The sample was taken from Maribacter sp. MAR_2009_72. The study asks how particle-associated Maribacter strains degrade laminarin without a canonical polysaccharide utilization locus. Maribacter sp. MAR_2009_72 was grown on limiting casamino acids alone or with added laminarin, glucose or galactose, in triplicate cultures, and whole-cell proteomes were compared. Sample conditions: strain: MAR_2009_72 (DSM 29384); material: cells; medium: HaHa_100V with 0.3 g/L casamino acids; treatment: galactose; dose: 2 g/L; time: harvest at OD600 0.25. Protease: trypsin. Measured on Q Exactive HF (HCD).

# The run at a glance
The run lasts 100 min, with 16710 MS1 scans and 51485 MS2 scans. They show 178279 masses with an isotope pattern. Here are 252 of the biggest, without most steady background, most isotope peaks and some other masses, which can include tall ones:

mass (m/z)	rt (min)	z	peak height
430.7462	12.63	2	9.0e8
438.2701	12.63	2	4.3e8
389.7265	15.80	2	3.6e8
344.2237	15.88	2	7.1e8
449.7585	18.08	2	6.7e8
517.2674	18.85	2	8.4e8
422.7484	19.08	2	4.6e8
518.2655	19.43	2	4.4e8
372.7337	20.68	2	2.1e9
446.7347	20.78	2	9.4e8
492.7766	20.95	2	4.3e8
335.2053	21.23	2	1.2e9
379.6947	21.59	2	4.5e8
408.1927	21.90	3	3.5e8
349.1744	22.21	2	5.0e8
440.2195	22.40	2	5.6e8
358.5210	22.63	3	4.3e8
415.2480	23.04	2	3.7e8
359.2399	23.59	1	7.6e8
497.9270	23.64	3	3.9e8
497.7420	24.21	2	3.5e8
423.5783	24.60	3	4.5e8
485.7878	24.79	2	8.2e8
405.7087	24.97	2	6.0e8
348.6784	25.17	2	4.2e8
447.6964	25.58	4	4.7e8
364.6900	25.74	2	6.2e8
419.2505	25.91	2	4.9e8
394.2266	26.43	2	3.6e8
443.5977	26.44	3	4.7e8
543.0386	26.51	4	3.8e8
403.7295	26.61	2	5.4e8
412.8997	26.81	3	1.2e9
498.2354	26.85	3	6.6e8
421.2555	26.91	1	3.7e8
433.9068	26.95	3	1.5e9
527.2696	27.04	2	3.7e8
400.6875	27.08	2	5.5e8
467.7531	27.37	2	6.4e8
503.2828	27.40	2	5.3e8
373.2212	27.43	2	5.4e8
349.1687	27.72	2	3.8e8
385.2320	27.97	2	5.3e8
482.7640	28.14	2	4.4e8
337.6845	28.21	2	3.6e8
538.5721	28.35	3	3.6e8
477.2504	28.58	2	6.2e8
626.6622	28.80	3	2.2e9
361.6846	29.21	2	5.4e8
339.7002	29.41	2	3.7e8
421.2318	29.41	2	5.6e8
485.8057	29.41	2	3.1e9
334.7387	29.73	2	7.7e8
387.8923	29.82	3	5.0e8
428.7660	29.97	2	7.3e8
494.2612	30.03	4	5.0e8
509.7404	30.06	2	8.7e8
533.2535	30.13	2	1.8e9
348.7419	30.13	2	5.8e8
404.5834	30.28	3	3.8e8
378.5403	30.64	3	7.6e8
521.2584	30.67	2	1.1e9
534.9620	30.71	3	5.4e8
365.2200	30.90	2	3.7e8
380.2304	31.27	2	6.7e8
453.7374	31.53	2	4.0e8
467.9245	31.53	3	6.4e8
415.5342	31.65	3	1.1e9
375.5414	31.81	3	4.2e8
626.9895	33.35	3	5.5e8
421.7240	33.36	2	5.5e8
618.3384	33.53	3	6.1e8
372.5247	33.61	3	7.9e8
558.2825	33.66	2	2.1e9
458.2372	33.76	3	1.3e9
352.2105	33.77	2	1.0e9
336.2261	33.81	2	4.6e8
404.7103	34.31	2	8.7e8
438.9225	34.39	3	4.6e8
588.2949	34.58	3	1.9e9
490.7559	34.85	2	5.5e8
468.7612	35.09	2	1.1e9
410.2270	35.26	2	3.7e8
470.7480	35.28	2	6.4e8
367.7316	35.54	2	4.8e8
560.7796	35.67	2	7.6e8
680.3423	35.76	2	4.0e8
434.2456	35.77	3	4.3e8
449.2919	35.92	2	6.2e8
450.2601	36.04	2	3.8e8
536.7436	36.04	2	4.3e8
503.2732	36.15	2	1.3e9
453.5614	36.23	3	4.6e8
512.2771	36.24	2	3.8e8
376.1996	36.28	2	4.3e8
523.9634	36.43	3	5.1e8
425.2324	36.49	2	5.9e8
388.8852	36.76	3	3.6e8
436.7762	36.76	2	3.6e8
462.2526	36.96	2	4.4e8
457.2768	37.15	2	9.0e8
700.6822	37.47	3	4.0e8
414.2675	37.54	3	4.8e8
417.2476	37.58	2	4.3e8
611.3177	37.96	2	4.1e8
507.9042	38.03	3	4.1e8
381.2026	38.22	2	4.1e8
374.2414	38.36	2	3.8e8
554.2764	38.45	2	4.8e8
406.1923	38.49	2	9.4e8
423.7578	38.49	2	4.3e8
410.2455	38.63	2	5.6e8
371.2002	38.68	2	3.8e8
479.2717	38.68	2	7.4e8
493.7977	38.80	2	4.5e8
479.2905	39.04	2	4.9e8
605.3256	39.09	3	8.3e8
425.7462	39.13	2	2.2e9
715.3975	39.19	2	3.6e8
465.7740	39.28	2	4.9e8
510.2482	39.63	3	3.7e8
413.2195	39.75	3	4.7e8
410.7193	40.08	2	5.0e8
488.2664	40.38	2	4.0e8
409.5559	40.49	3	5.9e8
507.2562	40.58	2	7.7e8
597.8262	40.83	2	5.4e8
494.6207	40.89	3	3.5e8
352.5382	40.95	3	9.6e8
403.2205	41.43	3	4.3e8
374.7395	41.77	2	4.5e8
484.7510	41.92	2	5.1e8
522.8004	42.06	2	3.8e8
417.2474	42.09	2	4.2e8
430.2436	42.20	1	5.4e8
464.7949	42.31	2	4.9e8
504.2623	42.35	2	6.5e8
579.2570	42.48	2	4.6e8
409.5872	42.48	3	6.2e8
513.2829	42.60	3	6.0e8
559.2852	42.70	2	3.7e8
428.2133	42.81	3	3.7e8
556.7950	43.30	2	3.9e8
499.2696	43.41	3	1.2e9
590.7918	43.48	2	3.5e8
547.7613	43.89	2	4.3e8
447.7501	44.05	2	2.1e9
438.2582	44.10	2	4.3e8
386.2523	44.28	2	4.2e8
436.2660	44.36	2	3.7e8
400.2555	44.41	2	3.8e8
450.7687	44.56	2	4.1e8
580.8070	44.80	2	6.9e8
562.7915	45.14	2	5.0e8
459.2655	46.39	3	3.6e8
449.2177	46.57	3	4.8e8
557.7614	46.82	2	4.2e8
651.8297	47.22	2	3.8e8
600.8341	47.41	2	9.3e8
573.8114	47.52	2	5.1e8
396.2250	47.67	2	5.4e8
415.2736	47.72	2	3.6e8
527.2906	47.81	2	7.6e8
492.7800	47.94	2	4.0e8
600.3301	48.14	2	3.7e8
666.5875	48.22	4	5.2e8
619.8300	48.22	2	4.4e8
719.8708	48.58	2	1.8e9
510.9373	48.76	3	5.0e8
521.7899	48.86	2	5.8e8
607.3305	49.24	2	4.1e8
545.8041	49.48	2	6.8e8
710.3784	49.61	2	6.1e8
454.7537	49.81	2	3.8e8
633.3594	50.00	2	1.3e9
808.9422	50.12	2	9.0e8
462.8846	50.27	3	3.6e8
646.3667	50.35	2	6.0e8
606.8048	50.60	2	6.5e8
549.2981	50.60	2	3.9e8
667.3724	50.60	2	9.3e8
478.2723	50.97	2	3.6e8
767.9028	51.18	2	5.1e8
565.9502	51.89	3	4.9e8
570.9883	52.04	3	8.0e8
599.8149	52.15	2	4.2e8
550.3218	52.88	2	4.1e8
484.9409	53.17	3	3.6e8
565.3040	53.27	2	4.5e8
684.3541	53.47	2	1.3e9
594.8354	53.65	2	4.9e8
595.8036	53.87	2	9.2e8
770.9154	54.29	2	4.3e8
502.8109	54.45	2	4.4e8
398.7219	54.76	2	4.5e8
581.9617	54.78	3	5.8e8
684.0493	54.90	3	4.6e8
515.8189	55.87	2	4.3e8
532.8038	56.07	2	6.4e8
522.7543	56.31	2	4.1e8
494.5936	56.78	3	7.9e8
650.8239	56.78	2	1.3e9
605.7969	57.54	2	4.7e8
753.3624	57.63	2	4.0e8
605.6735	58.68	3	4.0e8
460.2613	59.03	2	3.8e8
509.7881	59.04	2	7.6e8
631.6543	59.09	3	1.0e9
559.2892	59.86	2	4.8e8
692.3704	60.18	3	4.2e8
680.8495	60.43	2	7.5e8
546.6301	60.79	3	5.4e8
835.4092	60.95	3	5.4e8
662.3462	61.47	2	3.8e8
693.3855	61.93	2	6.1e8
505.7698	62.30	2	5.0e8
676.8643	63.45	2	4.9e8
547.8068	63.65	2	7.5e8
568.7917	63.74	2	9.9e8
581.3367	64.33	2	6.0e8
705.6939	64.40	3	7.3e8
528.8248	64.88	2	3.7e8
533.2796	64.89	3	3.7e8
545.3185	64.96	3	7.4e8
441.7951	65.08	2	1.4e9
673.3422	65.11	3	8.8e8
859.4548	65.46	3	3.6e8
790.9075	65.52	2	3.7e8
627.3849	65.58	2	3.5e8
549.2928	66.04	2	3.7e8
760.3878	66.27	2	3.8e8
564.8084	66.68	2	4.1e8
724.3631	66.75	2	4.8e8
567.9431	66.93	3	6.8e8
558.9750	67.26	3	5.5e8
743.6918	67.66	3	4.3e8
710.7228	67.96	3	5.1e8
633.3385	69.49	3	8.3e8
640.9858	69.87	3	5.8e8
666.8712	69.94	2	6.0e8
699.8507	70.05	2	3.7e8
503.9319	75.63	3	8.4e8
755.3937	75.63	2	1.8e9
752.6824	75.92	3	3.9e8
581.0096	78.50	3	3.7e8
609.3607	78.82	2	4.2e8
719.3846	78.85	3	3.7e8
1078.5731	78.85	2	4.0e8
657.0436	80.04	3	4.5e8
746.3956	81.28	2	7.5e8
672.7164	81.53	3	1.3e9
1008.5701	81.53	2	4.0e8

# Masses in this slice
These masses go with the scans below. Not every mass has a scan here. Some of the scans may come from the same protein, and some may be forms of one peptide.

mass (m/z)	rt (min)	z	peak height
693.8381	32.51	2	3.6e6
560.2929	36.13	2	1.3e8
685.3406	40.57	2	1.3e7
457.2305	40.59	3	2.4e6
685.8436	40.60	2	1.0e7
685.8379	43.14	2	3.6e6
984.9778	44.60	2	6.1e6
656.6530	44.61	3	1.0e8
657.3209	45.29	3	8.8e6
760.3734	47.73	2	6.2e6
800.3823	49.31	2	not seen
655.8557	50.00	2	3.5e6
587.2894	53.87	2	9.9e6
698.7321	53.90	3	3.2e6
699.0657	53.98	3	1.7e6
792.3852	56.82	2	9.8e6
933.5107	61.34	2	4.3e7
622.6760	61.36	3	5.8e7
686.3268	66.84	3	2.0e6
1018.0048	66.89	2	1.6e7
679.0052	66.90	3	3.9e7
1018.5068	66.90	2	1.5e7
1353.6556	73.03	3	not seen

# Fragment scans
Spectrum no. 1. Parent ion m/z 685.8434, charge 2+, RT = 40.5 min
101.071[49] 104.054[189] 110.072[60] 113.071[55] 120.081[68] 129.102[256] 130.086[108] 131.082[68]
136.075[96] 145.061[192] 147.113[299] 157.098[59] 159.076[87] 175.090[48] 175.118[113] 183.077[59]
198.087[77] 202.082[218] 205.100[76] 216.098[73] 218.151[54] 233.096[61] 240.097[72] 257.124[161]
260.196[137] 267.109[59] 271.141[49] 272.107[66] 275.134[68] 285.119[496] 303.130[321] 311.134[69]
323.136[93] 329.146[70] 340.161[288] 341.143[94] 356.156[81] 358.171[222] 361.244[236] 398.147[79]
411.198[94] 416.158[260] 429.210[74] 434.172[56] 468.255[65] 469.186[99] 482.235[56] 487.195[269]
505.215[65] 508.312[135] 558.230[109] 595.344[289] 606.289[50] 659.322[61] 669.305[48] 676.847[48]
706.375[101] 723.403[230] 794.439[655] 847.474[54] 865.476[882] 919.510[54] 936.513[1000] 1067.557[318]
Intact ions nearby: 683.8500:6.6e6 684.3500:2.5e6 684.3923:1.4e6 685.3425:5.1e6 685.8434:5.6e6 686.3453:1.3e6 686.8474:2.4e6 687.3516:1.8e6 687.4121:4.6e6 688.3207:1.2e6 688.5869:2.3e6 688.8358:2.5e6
Peptide candidates:
  SGGTMAAAQSFTIK at M+1 (prob. 99%)
Fragment annotation: 101.071 (imm(Q)), 104.054 (imm(M)), 120.081 (imm(F)), 129.102 (y1-18), 130.086 (y1-17), 131.082 (int. GT-28), 145.061 (b2), 147.113 (y1), 159.076 (int. GT), 198.087 (int. QS-18), 202.082 (b3), 205.100 (int. TM-28), 216.098 (int. QS), 233.096 (int. TM), 260.196 (y2), 271.141 (int. AAQ), 275.134 (a4), 285.119 (b4-18), 303.130 (b4), 358.171 (int. AAQS), 361.244 (y3), 416.158 (b5-18), 434.172 (b5), 487.195 (b6-18), 508.312 (y4), 558.230 (b7-18), 595.344 (y5), 706.375 (y6-17), 723.403 (y6), 794.439 (y7), 847.474 (y8-18), 865.476 (y8), 936.513 (y9), 1067.557 (y10)

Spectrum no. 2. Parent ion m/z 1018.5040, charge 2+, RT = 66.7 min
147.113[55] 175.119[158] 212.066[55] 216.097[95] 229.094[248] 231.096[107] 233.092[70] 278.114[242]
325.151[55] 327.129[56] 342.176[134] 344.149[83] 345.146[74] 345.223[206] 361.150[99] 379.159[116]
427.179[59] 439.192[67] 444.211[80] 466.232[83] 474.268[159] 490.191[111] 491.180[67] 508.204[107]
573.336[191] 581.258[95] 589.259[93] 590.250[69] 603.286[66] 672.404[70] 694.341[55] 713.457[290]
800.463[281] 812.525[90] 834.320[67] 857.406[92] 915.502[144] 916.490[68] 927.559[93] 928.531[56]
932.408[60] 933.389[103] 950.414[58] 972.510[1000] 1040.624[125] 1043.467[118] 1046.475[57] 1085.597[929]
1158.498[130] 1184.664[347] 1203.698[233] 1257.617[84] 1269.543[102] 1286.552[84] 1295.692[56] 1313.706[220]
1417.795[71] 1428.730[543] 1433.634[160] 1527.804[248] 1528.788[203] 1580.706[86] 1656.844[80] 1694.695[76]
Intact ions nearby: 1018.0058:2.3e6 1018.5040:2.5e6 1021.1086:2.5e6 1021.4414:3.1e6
Peptide candidates:
  YNTEVDEVLGDQVVEGLR at M+1 (prob. 99%)
Fragment annotation: 175.119 (y1), 216.097 (int. NT), 231.096 (int. TE), 278.114 (b2), 345.223 (y3), 361.150 (b3-18), 379.159 (b3), 444.211 (int. NTEV), 474.268 (y4), 490.191 (b4-18), 491.180 (b4-17), 508.204 (b4), 573.336 (y5), 589.259 (b5-18), 590.250 (b5-17), 672.404 (y6), 800.463 (y7), 834.320 (b7-17), 932.408 (b8-18), 933.389 (b8-17), 950.414 (b8), 972.510 (y9), 1046.475 (b9-17), 1085.597 (y10), 1184.664 (y11), 1295.692 (y12-18), 1313.706 (y12), 1428.730 (y13), 1527.804 (y14), 1656.844 (y15)

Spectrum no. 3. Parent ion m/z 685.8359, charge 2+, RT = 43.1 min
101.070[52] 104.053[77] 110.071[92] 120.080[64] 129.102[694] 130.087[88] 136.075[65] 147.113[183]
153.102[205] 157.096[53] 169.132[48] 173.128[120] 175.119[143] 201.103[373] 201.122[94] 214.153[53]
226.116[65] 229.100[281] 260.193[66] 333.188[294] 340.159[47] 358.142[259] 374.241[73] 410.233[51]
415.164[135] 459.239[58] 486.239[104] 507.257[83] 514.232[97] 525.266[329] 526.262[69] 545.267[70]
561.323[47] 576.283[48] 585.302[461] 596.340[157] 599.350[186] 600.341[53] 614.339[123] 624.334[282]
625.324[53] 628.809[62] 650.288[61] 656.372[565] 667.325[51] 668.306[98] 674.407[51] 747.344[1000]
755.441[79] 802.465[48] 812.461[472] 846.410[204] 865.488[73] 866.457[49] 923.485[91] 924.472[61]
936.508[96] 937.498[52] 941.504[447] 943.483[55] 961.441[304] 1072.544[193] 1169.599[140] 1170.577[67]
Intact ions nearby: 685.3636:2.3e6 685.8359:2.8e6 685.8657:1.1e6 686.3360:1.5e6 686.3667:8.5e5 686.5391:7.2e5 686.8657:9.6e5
Peptide candidates:
  SGGTMAAAQ[+0.9840]SFTIK (prob. 40%)
Fragment annotation: 104.053 (imm(M)), 120.080 (imm(F)), 129.102 (y1-18), 130.087 (y1-17), 147.113 (y1), 260.193 (y2), 526.262 (y10-17^2), 576.283 (y11-18^2), 585.302 (y11^2), 866.457 (y8), 937.498 (y9), 1169.599 (y11)

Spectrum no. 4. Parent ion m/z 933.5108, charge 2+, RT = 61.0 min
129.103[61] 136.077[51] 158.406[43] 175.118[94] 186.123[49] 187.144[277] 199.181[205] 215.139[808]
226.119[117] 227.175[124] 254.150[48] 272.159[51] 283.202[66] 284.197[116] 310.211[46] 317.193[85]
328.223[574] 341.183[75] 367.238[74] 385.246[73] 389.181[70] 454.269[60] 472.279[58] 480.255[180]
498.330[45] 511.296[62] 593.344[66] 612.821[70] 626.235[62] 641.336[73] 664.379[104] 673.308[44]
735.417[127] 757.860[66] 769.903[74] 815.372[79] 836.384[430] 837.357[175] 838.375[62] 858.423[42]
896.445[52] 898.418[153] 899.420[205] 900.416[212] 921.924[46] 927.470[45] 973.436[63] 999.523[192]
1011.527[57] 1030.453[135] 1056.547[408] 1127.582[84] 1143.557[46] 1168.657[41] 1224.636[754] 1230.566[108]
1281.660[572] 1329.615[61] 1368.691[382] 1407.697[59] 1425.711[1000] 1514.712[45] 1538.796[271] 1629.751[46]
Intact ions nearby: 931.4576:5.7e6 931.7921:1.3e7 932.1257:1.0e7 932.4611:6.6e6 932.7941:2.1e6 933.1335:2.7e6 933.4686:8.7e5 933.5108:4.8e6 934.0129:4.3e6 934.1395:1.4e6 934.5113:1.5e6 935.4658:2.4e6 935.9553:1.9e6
Peptide candidates:
  TLIIGSGPAGYTAAIYAAR (prob. 99%)
Fragment annotation: 136.077 (imm(Y)), 175.118 (y1), 187.144 (a2), 199.181 (int. LI-28), 215.139 (b2), 226.119 (int. GPA), 227.175 (int. LI), 284.197 (int. IIG), 310.211 (b3-18), 317.193 (y3), 328.223 (b3), 389.181 (int. PAGY), 480.255 (y4), 498.330 (b5), 593.344 (y5), 612.821 (y12^2), 641.336 (y13^2), 664.379 (y6), 735.417 (y7), 769.903 (y16^2), 999.523 (y9), 1056.547 (y10), 1127.582 (y11), 1224.636 (y12), 1281.660 (y13), 1368.691 (y14), 1407.697 (y15-18), 1425.711 (y15), 1538.796 (y16)

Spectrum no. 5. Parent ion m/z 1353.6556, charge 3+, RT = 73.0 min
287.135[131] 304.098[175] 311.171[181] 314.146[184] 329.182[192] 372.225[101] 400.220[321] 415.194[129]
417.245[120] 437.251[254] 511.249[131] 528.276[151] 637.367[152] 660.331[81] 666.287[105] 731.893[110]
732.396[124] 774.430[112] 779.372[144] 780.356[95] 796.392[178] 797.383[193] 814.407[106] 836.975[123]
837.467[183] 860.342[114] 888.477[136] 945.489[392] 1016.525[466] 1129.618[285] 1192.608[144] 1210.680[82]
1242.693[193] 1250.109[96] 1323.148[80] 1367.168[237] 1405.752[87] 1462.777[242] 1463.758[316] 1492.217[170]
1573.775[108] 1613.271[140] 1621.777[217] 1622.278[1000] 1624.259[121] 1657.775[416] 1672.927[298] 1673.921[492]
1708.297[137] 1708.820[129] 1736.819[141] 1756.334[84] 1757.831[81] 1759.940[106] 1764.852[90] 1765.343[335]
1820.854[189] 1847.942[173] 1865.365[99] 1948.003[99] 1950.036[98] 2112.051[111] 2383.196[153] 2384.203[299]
Peptide candidates:
  ITNAQGGTAPYSYSFDGGGTYTSSPIGYLLAGNHTVYVR at M+3 (prob. 99%)
Fragment annotation: 287.135 (int. TNA), 311.171 (b3-18), 314.146 (int. NAQ), 329.182 (b3), 372.225 (a4), 400.220 (b4), 415.194 (int. TNAQ), 437.251 (y3), 511.249 (b5-17), 528.276 (b5), 637.367 (y5), 731.893 (y13^2), 732.396 (y13^2+i), 774.430 (y6), 796.392 (b9-18), 797.383 (b9-17), 814.407 (b9), 836.975 (y15^2), 888.477 (y7), 945.489 (y8), 1016.525 (y9), 1129.618 (y10), 1242.693 (y11), 1323.148 (y25^2), 1405.752 (y12), 1462.777 (y13), 1613.271 (y30-17^2), 1621.777 (y30^2), 1622.278 (y30^2+i), 1672.927 (y15), 1673.921 (y15+i), 1756.334 (y34-17^2), 1759.940 (y16), 1764.852 (y34^2), 1765.343 (y34^2+i), 1948.003 (y18), 2383.196 (y23), 2384.203 (y23+i)

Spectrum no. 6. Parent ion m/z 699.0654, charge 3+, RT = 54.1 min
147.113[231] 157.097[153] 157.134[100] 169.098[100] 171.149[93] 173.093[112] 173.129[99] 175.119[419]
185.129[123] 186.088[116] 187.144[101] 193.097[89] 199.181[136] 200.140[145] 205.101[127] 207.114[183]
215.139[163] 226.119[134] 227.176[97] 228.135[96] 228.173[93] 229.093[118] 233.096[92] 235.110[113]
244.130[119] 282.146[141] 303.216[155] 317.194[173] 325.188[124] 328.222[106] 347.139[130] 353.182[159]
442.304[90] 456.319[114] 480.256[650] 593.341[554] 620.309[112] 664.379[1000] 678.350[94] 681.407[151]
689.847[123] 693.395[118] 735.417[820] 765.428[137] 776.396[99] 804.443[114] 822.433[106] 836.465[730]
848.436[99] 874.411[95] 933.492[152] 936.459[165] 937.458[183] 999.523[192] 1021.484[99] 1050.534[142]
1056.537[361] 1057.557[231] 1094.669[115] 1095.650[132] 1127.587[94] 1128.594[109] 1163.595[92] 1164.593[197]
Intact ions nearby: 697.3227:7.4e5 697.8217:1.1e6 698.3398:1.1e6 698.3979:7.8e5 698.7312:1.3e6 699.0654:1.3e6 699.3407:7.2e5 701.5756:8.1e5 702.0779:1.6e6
Peptide candidates:
  VKTLIIGSGPAGYTAAIYAAR at M+2 (prob. 99%)
Fragment annotation: 157.134 (int. AI-28), 169.098 (int. PA), 173.093 (int. TA), 175.119 (y1), 185.129 (int. AI), 187.144 (int. TL-28), 199.181 (int. LI-28), 207.114 (int. YA-28), 215.139 (int. TL), 226.119 (int. GPA), 227.176 (int. LI), 228.173 (b2), 235.110 (int. YA), 244.130 (int. TAA), 317.194 (y3), 328.222 (int. TLI), 442.304 (b4), 456.319 (int. KTLI), 480.256 (y4), 593.341 (y5), 664.379 (y6), 735.417 (y7), 836.465 (y8), 999.523 (y9), 1094.669 (b12), 1127.587 (y11), 1128.594 (y11+i)

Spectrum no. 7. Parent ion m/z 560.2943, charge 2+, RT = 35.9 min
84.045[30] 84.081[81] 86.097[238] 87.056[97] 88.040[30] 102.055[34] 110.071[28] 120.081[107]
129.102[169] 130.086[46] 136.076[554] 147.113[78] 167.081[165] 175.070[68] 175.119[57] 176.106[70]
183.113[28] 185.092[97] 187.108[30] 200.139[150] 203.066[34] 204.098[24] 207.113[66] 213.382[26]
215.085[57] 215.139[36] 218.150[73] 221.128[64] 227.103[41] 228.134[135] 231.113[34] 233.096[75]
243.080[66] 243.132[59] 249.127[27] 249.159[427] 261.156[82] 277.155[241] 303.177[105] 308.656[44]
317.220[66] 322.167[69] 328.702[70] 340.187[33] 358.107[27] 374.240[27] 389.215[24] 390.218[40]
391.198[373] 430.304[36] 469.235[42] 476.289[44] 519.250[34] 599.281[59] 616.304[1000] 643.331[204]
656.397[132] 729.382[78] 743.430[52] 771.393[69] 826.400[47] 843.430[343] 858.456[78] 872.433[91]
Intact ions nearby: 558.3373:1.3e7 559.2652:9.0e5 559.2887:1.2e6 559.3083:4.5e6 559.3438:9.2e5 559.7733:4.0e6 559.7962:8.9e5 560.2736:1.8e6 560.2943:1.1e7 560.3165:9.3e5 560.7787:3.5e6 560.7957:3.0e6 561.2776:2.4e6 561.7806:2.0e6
Peptide candidates:
  YLNIPSEQR (prob. 70%)
  YLNLPSEQR (prob. 25%)
Fragment annotation, assuming the first: 84.045 (imm(E-18)), 86.097 (imm(L/I)), 87.056 (imm(N)), 102.055 (imm(E)), 136.076 (imm(Y)), 167.081 (int. PS-18), 175.119 (y1), 185.092 (int. PS), 200.139 (int. LN-28), 228.134 (int. LN), 249.159 (a2), 277.155 (b2), 303.177 (y2), 308.656 (y5^2), 391.198 (b3), 519.250 (y4), 599.281 (y5-17), 616.304 (y5), 729.382 (y6), 826.400 (y7-17), 843.430 (y7)

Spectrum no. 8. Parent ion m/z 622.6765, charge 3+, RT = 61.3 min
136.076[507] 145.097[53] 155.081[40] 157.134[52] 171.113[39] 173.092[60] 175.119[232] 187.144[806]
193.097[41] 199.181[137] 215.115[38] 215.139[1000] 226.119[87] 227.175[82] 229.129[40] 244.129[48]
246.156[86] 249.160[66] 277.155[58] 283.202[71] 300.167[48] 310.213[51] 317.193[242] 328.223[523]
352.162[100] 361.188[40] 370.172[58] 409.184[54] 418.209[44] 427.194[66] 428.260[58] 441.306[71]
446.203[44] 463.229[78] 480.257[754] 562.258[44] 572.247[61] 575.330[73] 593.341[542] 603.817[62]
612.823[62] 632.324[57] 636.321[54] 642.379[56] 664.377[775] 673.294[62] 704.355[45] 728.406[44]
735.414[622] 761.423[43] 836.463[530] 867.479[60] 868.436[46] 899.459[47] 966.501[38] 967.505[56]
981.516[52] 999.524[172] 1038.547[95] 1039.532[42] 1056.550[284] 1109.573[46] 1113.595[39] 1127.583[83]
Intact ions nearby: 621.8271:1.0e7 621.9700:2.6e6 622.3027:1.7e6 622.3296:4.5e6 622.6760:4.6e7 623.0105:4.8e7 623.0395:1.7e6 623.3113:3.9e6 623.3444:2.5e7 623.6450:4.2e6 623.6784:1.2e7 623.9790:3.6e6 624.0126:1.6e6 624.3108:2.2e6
Same neutral mass as scan 4, in a different charge state and at about the same time. Recurring here: scan 4's y4, y5, y6, y7, y9, y10, y11 and y12^2.
Peptide candidates:
  TLIIGSGPAGYTAAIYAAR (prob. 99%)
Fragment annotation: 136.076 (imm(Y)), 145.097 (int. TA-28), 155.081 (int. GP), 171.113 (int. IG), 173.092 (int. TA), 175.119 (y1), 187.144 (a2), 199.181 (int. LI-28), 215.139 (b2), 226.119 (int. GPA), 227.175 (int. LI), 229.129 (y2-17), 244.129 (int. TAA), 246.156 (y2), 249.160 (int. IY-28), 277.155 (int. IY), 300.167 (y3-17), 310.213 (b3-18), 317.193 (y3), 328.223 (b3), 441.306 (b4), 463.229 (y4-17), 480.257 (y4), 593.341 (y5), 603.817 (y12-18^2), 612.823 (y12^2), 632.324 (y13-18^2), 642.379 (b7), 664.377 (y6), 704.355 (y15-18^2), 735.414 (y7), 836.463 (y8), 981.516 (y9-18), 999.524 (y9), 1056.550 (y10), 1109.573 (y11-18), 1113.595 (b12-18), 1127.583 (y11)

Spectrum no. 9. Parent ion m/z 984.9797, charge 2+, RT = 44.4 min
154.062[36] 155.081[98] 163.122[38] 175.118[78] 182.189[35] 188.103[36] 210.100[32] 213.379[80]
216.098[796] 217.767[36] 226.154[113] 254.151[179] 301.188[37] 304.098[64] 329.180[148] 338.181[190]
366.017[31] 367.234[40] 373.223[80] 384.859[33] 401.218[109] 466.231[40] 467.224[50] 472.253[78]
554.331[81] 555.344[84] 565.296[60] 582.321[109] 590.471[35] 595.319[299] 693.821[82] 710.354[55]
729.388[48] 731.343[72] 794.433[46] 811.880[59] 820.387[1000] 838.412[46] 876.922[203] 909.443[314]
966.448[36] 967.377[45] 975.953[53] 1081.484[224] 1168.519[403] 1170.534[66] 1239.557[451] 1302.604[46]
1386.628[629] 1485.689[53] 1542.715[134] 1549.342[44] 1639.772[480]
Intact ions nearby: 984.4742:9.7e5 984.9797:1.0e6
Peptide candidates:
  TNLPGVFASGDAQDKEYR at M+1 (prob. 85%)
  TNIPGVFASGDAQDKEYR at M+1 (prob. 15%)
Fragment annotation, assuming the first: 155.081 (int. PG), 175.118 (y1), 188.103 (a2), 216.098 (b2), 254.151 (int. PGV), 301.188 (a3), 329.180 (b3), 338.181 (y2), 367.234 (int. LPGV), 401.218 (int. PGVF), 466.231 (b5-17), 467.224 (y3), 472.253 (int. PGVFA), 554.331 (a6), 565.296 (b6-17), 582.321 (b6), 595.319 (y4), 693.821 (y12^2), 710.354 (y5), 729.388 (b7), 811.880 (y15-17^2), 820.387 (y15^2), 838.412 (y6), 876.922 (y16^2), 909.443 (y7), 975.953 (precursor-17^2), 1081.484 (y9), 1168.519 (y10), 1239.557 (y11), 1386.628 (y12), 1485.689 (y13), 1542.715 (y14), 1639.772 (y15)

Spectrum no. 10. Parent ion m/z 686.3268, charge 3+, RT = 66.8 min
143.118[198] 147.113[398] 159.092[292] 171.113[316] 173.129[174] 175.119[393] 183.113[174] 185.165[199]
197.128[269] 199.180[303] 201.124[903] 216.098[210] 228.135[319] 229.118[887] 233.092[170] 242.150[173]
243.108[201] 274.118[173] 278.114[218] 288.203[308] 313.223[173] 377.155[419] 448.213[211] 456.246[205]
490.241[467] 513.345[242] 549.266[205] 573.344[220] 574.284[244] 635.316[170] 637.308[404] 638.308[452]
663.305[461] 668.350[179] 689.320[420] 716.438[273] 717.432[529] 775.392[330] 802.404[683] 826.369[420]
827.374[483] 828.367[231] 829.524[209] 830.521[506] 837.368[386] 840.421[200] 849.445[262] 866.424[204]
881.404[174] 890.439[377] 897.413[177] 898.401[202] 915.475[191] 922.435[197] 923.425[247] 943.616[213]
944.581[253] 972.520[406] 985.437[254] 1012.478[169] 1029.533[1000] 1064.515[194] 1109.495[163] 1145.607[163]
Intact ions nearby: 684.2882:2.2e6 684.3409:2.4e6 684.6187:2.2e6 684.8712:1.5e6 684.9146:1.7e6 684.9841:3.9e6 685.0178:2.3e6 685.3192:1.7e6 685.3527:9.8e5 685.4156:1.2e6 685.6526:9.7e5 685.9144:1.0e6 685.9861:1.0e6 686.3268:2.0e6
Peptide candidates:
  YNTEVDEVLGDQVVEGLR plus a sodium ion in place of a proton (+21.982 Da), site not determined (prob. 40%)
Fragment annotation: 175.119 (y1), 278.114 (b2), 288.203 (y2), 573.344 (y5), 668.350 (y12^2), 775.392 (y14^2), 890.439 (y16^2), 915.475 (y8), 972.520 (y9)

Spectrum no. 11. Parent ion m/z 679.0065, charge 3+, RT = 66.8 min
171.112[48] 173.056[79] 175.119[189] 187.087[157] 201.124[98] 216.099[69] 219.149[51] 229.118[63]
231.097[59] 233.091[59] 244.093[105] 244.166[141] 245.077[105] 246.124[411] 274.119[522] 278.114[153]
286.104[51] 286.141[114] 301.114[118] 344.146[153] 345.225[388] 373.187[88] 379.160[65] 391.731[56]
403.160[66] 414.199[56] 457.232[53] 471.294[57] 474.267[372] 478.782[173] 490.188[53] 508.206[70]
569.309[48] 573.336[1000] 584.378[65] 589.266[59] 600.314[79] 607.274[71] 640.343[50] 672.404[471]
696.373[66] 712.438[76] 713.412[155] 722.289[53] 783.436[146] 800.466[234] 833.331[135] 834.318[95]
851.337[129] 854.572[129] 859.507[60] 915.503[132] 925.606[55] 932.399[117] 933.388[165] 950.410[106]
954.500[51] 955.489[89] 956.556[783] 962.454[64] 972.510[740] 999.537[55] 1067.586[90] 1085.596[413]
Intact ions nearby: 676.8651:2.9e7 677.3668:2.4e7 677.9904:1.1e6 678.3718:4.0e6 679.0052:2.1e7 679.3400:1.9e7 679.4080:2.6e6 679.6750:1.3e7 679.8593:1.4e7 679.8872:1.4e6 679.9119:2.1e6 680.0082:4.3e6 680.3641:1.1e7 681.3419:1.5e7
Peptide candidates:
  YNTEVDEVLGDQVVEGLR (prob. 99%)
Fragment annotation: 171.112 (int. LG), 173.056 (int. GD), 175.119 (y1), 201.124 (int. EV-28), 216.099 (int. NT), 229.118 (int. EV), 231.097 (int. TE), 244.093 (int. DQ), 245.077 (int. DE), 278.114 (b2), 286.141 (int. LGD), 301.114 (int. GDQ), 344.146 (int. EVD), 345.225 (y3), 379.160 (b3), 391.731 (y7-18^2), 414.199 (int. LGDQ), 457.232 (int. DEVL), 474.267 (y4), 490.188 (b4-18), 508.206 (b4), 573.336 (y5), 589.266 (b5-18), 607.274 (b5), 672.404 (y6), 783.436 (y7-17), 800.466 (y7), 833.331 (b7-18), 834.318 (b7-17), 851.337 (b7), 932.399 (b8-18), 933.388 (b8-17), 950.410 (b8), 954.500 (y9-18), 955.489 (y9-17), 972.510 (y9), 1067.586 (y10-18), 1085.596 (y10)
Probable second peptide in the scan: SWEPFQLNLPK, charge 2, m/z 679.86; its peaks: 244.166 (y2), 274.119 (b2), 403.160 (b3), 471.294 (y4), 584.378 (y5), 712.438 (y6), 859.507 (y7), 956.556 (y8)

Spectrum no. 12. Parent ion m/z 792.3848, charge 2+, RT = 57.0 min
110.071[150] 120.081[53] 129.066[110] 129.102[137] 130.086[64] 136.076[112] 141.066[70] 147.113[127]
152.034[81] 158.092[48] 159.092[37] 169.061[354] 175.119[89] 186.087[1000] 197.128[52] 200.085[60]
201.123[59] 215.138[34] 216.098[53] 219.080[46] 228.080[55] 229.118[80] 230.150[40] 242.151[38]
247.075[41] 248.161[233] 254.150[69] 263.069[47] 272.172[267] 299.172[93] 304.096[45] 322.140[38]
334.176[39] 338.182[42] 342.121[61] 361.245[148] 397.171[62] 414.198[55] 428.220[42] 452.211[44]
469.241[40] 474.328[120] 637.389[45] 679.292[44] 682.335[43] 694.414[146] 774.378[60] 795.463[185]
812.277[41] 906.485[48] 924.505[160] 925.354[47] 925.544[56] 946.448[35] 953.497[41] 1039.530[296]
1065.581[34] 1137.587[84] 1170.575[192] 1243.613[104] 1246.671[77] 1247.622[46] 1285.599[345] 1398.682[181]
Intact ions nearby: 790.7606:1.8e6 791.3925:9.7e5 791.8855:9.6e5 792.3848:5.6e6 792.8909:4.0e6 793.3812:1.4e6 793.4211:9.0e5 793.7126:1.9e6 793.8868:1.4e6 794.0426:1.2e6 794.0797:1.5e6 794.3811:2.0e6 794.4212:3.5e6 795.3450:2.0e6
Peptide candidates:
  GQLDMDETGYLITK (prob. 70%)
  GQLDMDETGYIITK (prob. 25%)
Fragment annotation, assuming the first: 129.102 (y1-18), 130.086 (y1-17), 136.076 (imm(Y)), 147.113 (y1), 158.092 (a2), 169.061 (b2-17), 186.087 (b2), 197.128 (int. IT-18), 201.123 (int. LD-28), 215.138 (int. IT), 219.080 (int. DM-28), 229.118 (int. LD), 230.150 (y2-18), 242.151 (int. QL), 247.075 (int. DM), 248.161 (y2), 299.172 (b3), 322.140 (int. TGY), 334.176 (int. GYL), 361.245 (y3), 397.171 (b4-17), 414.198 (b4), 474.328 (y4), 637.389 (y5), 694.414 (y6), 795.463 (y7), 906.485 (y8-18), 924.505 (y8), 1039.530 (y9), 1170.575 (y10), 1285.599 (y11), 1398.682 (y12)

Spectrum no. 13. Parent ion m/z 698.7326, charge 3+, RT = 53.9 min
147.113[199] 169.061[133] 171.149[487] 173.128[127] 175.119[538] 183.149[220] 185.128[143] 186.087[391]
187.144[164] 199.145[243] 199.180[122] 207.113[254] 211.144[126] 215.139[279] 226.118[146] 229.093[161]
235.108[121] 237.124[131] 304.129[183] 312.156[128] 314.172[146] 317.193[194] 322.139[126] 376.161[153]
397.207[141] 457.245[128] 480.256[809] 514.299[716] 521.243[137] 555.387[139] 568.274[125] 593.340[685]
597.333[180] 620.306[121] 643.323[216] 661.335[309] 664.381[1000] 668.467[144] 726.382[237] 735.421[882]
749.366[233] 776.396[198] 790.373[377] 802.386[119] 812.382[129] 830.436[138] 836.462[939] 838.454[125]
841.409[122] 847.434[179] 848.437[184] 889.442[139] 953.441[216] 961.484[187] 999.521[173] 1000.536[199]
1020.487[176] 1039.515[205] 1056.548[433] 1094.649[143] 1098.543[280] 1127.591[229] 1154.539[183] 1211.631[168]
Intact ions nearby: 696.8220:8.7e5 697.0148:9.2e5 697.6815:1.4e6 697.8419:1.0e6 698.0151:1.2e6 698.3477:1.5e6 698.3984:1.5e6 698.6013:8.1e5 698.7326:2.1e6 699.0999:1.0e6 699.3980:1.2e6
Peptide candidates:
  VKTLIIGSGPAGYTAAIYAAR at M+1 (prob. 99%)
Fragment annotation: 175.119 (y1), 185.128 (int. AI), 187.144 (int. TL-28), 207.113 (int. YA-28), 211.144 (b2-17), 215.139 (int. TL), 226.118 (int. GPA), 235.108 (int. YA), 304.129 (int. GYT-18), 317.193 (y3), 322.139 (int. GYT), 480.256 (y4), 555.387 (b5), 593.340 (y5), 664.381 (y6), 668.467 (b6), 735.421 (y7), 836.462 (y8), 999.521 (y9), 1039.515 (y10-17), 1056.548 (y10), 1094.649 (b12), 1127.591 (y11)

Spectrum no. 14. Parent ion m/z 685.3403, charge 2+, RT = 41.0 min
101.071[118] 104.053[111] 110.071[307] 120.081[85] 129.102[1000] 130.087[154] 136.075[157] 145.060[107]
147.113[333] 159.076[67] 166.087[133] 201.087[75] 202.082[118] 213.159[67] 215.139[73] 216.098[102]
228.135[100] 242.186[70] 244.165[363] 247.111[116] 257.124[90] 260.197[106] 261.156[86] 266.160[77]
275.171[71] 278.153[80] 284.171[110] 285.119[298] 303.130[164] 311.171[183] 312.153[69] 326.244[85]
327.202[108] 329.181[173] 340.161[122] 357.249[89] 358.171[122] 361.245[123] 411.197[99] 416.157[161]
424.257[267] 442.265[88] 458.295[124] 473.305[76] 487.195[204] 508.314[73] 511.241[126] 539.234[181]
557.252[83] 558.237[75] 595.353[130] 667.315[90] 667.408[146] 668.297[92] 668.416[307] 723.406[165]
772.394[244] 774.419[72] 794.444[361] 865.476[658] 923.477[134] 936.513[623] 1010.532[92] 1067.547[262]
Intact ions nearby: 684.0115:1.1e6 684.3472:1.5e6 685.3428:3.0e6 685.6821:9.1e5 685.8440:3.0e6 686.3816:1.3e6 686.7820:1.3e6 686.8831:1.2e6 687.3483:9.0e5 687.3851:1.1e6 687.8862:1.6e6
Peptide candidates:
  SGGTMAAAQSFTIK (prob. 99%)
Fragment annotation: 101.071 (imm(Q)), 104.053 (imm(M)), 120.081 (imm(F)), 129.102 (y1-18), 130.087 (y1-17), 145.060 (b2), 147.113 (y1), 159.076 (int. GT), 202.082 (b3), 215.139 (int. TI), 216.098 (int. QS), 242.186 (y2-18), 260.197 (y2), 285.119 (b4-18), 303.130 (b4), 358.171 (int. AAQS), 361.245 (y3), 416.157 (b5-18), 487.195 (b6-18), 508.314 (y4), 558.237 (b7-18), 595.353 (y5), 723.406 (y6), 794.444 (y7), 865.476 (y8), 936.513 (y9), 1067.547 (y10)

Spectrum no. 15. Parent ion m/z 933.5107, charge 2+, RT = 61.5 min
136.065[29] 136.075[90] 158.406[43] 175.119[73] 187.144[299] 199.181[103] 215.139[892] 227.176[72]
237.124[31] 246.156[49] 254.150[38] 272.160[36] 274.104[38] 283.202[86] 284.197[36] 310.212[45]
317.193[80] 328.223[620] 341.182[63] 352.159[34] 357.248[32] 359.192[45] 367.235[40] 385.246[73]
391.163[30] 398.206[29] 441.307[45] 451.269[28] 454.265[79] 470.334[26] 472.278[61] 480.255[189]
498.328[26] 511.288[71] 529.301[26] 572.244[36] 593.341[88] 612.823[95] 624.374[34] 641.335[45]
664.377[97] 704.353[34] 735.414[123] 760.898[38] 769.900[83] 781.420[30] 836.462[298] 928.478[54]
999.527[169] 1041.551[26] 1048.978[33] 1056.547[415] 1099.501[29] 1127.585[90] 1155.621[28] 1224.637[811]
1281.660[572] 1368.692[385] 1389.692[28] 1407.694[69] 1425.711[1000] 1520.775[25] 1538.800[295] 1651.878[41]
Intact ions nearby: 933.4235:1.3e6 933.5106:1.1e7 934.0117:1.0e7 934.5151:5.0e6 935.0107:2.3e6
Same precursor as scan 4. Recurring here: that scan's y12, y12^2, y13, y13^2, y14, y15, y16 and y16^2.
Peptide candidates:
  TLIIGSGPAGYTAAIYAAR (prob. 99%)
Fragment annotation: 136.075 (imm(Y)), 175.119 (y1), 187.144 (a2), 199.181 (int. LI-28), 215.139 (b2), 227.176 (int. LI), 246.156 (y2), 284.197 (int. IIG), 310.212 (b3-18), 317.193 (y3), 328.223 (b3), 441.307 (b4), 470.334 (a5), 480.255 (y4), 498.328 (b5), 593.341 (y5), 612.823 (y12^2), 624.374 (b7-18), 641.335 (y13^2), 664.377 (y6), 704.353 (y15-18^2), 735.414 (y7), 760.898 (y16-18^2), 769.900 (y16^2), 836.462 (y8), 999.527 (y9), 1056.547 (y10), 1127.585 (y11), 1224.637 (y12), 1281.660 (y13), 1368.692 (y14), 1407.694 (y15-18), 1425.711 (y15), 1520.775 (y16-18), 1538.800 (y16), 1651.878 (y17)

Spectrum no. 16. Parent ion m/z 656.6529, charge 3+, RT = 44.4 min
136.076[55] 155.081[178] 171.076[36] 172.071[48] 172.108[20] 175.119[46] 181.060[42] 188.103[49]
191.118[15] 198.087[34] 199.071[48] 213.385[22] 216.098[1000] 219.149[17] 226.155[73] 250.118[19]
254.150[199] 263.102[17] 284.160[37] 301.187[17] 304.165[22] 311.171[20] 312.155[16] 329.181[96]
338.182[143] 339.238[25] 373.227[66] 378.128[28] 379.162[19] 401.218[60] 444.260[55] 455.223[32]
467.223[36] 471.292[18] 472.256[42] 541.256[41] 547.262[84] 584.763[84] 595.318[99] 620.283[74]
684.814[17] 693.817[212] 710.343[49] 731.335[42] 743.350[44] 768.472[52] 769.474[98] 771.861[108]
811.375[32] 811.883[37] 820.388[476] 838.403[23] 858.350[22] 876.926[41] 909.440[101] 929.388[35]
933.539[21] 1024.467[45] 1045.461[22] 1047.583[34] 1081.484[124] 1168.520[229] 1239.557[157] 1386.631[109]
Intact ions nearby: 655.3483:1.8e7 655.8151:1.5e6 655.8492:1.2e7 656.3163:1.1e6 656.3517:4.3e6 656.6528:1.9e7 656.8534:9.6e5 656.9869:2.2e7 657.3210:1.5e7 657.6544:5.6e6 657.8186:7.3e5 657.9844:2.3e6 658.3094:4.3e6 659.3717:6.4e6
Peptide candidates:
  TNLPGVFASGDAQDKEYR (prob. 70%)
  TNIPGVFASGDAQDKEYR (prob. 25%)
Fragment annotation, assuming the first: 136.076 (imm(Y)), 155.081 (int. PG), 175.119 (y1), 188.103 (a2), 198.087 (b2-18), 199.071 (b2-17), 216.098 (b2), 254.150 (int. PGV), 301.187 (a3), 304.165 (int. GVF), 311.171 (b3-18), 312.155 (b3-17), 329.181 (b3), 338.182 (y2), 401.218 (int. PGVF), 455.223 (y7^2), 467.223 (y3), 472.256 (int. PGVFA), 547.262 (y15^3), 584.763 (y10^2), 595.318 (y4), 620.283 (y11^2), 684.814 (y12-18^2), 693.817 (y12^2), 710.343 (y5), 743.350 (y13^2), 771.861 (y14^2), 811.375 (y15-18^2), 811.883 (y15-18^2+i), 820.388 (y15^2), 838.403 (y6), 876.926 (y16^2), 909.440 (y7), 1024.467 (y8), 1081.484 (y9), 1168.520 (y10), 1239.557 (y11), 1386.631 (y12)

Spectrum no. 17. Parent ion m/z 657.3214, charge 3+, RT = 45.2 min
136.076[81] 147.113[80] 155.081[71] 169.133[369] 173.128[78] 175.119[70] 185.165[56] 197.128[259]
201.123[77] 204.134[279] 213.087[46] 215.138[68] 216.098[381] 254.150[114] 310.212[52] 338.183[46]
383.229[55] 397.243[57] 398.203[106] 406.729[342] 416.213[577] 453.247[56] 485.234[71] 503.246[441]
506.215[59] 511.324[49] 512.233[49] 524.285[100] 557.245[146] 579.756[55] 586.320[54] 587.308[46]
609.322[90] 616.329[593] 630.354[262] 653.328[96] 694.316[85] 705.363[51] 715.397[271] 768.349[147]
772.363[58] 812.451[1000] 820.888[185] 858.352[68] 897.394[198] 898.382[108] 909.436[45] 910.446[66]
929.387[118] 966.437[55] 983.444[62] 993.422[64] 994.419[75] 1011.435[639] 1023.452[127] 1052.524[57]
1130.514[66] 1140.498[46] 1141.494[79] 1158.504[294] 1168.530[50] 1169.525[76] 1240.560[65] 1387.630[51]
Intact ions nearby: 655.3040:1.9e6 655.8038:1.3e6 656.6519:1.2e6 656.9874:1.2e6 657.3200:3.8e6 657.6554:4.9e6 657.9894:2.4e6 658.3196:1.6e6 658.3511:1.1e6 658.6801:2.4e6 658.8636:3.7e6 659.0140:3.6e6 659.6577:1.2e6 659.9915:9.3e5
Peptide candidates:
  TNLPGVFASGDAQDKEYR at M+2 (prob. 30%)
  TNIPGVFASGDAQ[+0.9840]DKEYR at M+1 (prob. 15%)
  TNIPGVFASGDAQDKEYR at M+2 (prob. 5%)
Fragment annotation, assuming the first: 136.076 (imm(Y)), 175.119 (y1), 216.098 (b2), 338.183 (y2), 909.436 (y7), 910.446 (y7+i), 1168.530 (y10), 1169.525 (y10+i)

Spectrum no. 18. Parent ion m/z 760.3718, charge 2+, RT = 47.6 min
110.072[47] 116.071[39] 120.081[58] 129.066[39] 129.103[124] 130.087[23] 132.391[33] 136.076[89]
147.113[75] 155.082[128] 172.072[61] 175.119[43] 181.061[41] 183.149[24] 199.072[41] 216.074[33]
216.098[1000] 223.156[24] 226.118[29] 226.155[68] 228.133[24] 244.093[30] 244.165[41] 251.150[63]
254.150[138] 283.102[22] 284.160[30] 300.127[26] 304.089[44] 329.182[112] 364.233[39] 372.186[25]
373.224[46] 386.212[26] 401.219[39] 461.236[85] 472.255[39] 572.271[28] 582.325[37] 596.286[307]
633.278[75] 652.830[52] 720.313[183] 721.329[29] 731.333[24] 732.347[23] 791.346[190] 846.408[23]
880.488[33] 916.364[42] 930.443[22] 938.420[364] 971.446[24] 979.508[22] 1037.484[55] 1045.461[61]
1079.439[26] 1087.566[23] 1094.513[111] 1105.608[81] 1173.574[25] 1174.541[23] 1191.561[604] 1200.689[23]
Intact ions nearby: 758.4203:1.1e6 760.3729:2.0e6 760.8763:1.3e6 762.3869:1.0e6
Peptide candidates:
  TNLPGVFASGDAQDK (prob. 70%)
  TNIPGVFASGDAQDK (prob. 25%)
Fragment annotation, assuming the first: 120.081 (imm(F)), 129.103 (y1-18), 130.087 (y1-17), 147.113 (y1), 155.082 (int. PG), 199.072 (b2-17), 216.098 (b2), 228.133 (int. NL), 244.093 (int. QD), 254.150 (int. PGV), 329.182 (b3), 372.186 (y3-18), 401.219 (int. PGVF), 461.236 (y4), 472.255 (int. PGVFA), 582.325 (b6), 596.286 (y12^2), 633.278 (y6), 652.830 (y13^2), 720.313 (y7), 791.346 (y8), 938.420 (y9), 1037.484 (y10), 1094.513 (y11), 1174.541 (y12-17), 1191.561 (y12)

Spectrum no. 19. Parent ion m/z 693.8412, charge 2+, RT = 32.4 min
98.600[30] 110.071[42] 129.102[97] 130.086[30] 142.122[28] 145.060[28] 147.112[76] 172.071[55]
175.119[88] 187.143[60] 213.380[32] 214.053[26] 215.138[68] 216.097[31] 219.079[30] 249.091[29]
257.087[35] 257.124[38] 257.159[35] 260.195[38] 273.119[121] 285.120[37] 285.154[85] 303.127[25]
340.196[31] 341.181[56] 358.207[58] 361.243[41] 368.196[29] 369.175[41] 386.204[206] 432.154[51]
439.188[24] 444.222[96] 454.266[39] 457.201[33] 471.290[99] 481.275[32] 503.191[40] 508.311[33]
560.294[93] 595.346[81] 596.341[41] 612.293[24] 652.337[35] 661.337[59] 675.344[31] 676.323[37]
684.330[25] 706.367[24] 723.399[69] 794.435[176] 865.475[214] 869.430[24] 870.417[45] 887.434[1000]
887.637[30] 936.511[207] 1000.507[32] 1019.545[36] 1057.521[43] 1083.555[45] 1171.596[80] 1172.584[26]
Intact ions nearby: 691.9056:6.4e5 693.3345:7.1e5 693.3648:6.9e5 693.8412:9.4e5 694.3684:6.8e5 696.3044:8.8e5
Peptide candidates:
  SGGTM[+15.9949]AAAQSFTIK at M+1 (prob. 99%)
Fragment annotation: 129.102 (y1-18), 130.086 (y1-17), 145.060 (b2), 147.112 (y1), 216.097 (int. GGT), 260.195 (y2), 285.120 (b4-18), 303.127 (b4), 361.243 (y3), 432.154 (b5-18), 457.201 (b6-64), 503.191 (b6-18), 508.311 (y4), 595.346 (y5), 661.337 (precursor-64^2), 684.330 (precursor-18^2), 706.367 (y6-17), 723.399 (y6), 794.435 (y7), 865.475 (y8), 936.511 (y9), 1019.545 (y10-64), 1083.555 (y10)

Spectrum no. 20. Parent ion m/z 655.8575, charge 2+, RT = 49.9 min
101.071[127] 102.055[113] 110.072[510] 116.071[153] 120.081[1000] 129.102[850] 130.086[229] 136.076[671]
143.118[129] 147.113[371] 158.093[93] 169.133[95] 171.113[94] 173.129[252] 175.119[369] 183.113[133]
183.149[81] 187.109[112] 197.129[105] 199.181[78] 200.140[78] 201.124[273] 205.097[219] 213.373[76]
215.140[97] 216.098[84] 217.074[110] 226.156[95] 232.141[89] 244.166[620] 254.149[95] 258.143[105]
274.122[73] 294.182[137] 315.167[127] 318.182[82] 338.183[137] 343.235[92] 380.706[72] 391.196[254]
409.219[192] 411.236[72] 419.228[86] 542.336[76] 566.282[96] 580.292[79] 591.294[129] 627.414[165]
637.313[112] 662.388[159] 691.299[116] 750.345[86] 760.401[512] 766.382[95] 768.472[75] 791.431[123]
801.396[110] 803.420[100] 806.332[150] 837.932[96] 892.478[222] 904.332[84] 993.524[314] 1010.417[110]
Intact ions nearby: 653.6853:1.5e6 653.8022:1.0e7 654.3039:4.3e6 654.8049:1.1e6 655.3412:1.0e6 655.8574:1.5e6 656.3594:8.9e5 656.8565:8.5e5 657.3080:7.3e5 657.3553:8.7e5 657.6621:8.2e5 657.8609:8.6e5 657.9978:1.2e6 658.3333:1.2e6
Peptide candidates:
  FGITTEGYVVPK (prob. 90%)
Fragment annotation: 102.055 (imm(E)), 120.081 (imm(F)), 129.102 (y1-18), 130.086 (y1-17), 136.076 (imm(Y)), 147.113 (y1), 205.097 (b2), 226.156 (y2-18), 244.166 (y2), 318.182 (b3), 343.235 (y3), 419.228 (b4), 662.388 (y6), 791.431 (y7), 892.478 (y8), 993.524 (y9)

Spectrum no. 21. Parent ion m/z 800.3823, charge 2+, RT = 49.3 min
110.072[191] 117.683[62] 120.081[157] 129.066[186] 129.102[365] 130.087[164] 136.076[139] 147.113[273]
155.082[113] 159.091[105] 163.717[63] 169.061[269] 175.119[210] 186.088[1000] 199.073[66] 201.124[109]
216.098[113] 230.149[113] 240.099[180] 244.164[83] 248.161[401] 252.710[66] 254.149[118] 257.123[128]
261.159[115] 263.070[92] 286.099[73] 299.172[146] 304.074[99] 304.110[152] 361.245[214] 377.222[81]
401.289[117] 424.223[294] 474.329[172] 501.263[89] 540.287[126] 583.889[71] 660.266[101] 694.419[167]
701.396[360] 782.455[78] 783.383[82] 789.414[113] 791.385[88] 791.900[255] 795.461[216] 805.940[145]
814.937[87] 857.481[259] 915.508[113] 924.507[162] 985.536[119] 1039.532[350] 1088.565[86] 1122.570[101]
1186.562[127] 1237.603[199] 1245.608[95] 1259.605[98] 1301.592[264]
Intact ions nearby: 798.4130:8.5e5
Peptide candidates:
  GQLDM[+15.9949]DETGYLITK (prob. 70%)
  GQLDM[+15.9949]DETGYIITK (prob. 25%)
Fragment annotation, assuming the first: 129.102 (y1-18), 130.087 (y1-17), 136.076 (imm(Y)), 147.113 (y1), 169.061 (b2-17), 186.088 (b2), 230.149 (y2-18), 248.161 (y2), 263.070 (int. DM[+15.9949]), 299.172 (b3), 361.245 (y3), 474.329 (y4), 694.419 (y6), 791.385 (precursor-18^2), 795.461 (y7), 924.507 (y8), 1039.532 (y9), 1122.570 (y10-64), 1186.562 (y10), 1237.603 (y11-64), 1301.592 (y11)

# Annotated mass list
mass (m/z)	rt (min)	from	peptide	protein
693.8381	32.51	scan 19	SGGTM[+15.9949]AAAQSFTIK at M+1	-
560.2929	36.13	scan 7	YLNIPSEQR (I or L uncertain)	Thioredoxin reductase (A0A1H4TVC3)
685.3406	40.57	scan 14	SGGTMAAAQSFTIK	-
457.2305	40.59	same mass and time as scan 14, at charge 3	SGGTMAAAQSFTIK	-
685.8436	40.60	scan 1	SGGTMAAAQSFTIK at M+1	-
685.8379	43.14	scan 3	SGGTMAAAQ[+0.9840]SFTIK (only a guess)	-
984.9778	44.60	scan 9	TNLPGVFASGDAQDKEYR at M+1	Thioredoxin reductase (A0A1H4TVC3)
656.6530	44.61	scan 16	TNLPGVFASGDAQDKEYR (I or L uncertain)	Thioredoxin reductase (A0A1H4TVC3)
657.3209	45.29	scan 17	TNLPGVFASGDAQDKEYR at M+2 (only a guess)	Thioredoxin reductase (A0A1H4TVC3), if the peptide is right
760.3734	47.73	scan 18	TNLPGVFASGDAQDK (I or L uncertain)	Thioredoxin reductase (A0A1H4TVC3)
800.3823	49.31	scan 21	GQLDM[+15.9949]DETGYLITK (I or L uncertain)	Thioredoxin reductase (A0A1H4TVC3)
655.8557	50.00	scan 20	FGITTEGYVVPK	-
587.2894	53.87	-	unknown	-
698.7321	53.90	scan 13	VKTLIIGSGPAGYTAAIYAAR at M+1	Thioredoxin reductase (A0A1H4TVC3)
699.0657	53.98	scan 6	VKTLIIGSGPAGYTAAIYAAR at M+2	Thioredoxin reductase (A0A1H4TVC3)
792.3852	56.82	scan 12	GQLDMDETGYLITK (I or L uncertain)	Thioredoxin reductase (A0A1H4TVC3)
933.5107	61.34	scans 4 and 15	TLIIGSGPAGYTAAIYAAR	Thioredoxin reductase (A0A1H4TVC3)
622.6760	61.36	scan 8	TLIIGSGPAGYTAAIYAAR	Thioredoxin reductase (A0A1H4TVC3)
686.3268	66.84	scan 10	YNTEVDEVLGDQVVEGLR with a sodium ion in place of a proton (+21.982 Da); the site is not settled (only a guess)	a variant or close relative of Thioredoxin reductase (A0A1H4TVC3), if the peptide is right
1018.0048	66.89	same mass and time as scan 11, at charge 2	YNTEVDEVLGDQVVEGLR	a variant or close relative of Thioredoxin reductase (A0A1H4TVC3)
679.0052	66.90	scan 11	YNTEVDEVLGDQVVEGLR	a variant or close relative of Thioredoxin reductase (A0A1H4TVC3)
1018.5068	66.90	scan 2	YNTEVDEVLGDQVVEGLR at M+1	a variant or close relative of Thioredoxin reductase (A0A1H4TVC3)
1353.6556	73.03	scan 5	ITNAQGGTAPYSYSFDGGGTYTSSPIGYLLAGNHTVYVR at M+3	-

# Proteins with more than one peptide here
- Scans 2, 4, 6, 7, 8, 9, 11, 12, 13, 15, 16, 18 and 21: 7 peptides of Thioredoxin reductase (SAMN05192540_3589, A0A1H4TVC3, Maribacter dokdonensis) or of its close relatives. Scans 10 and 17 may belong here too.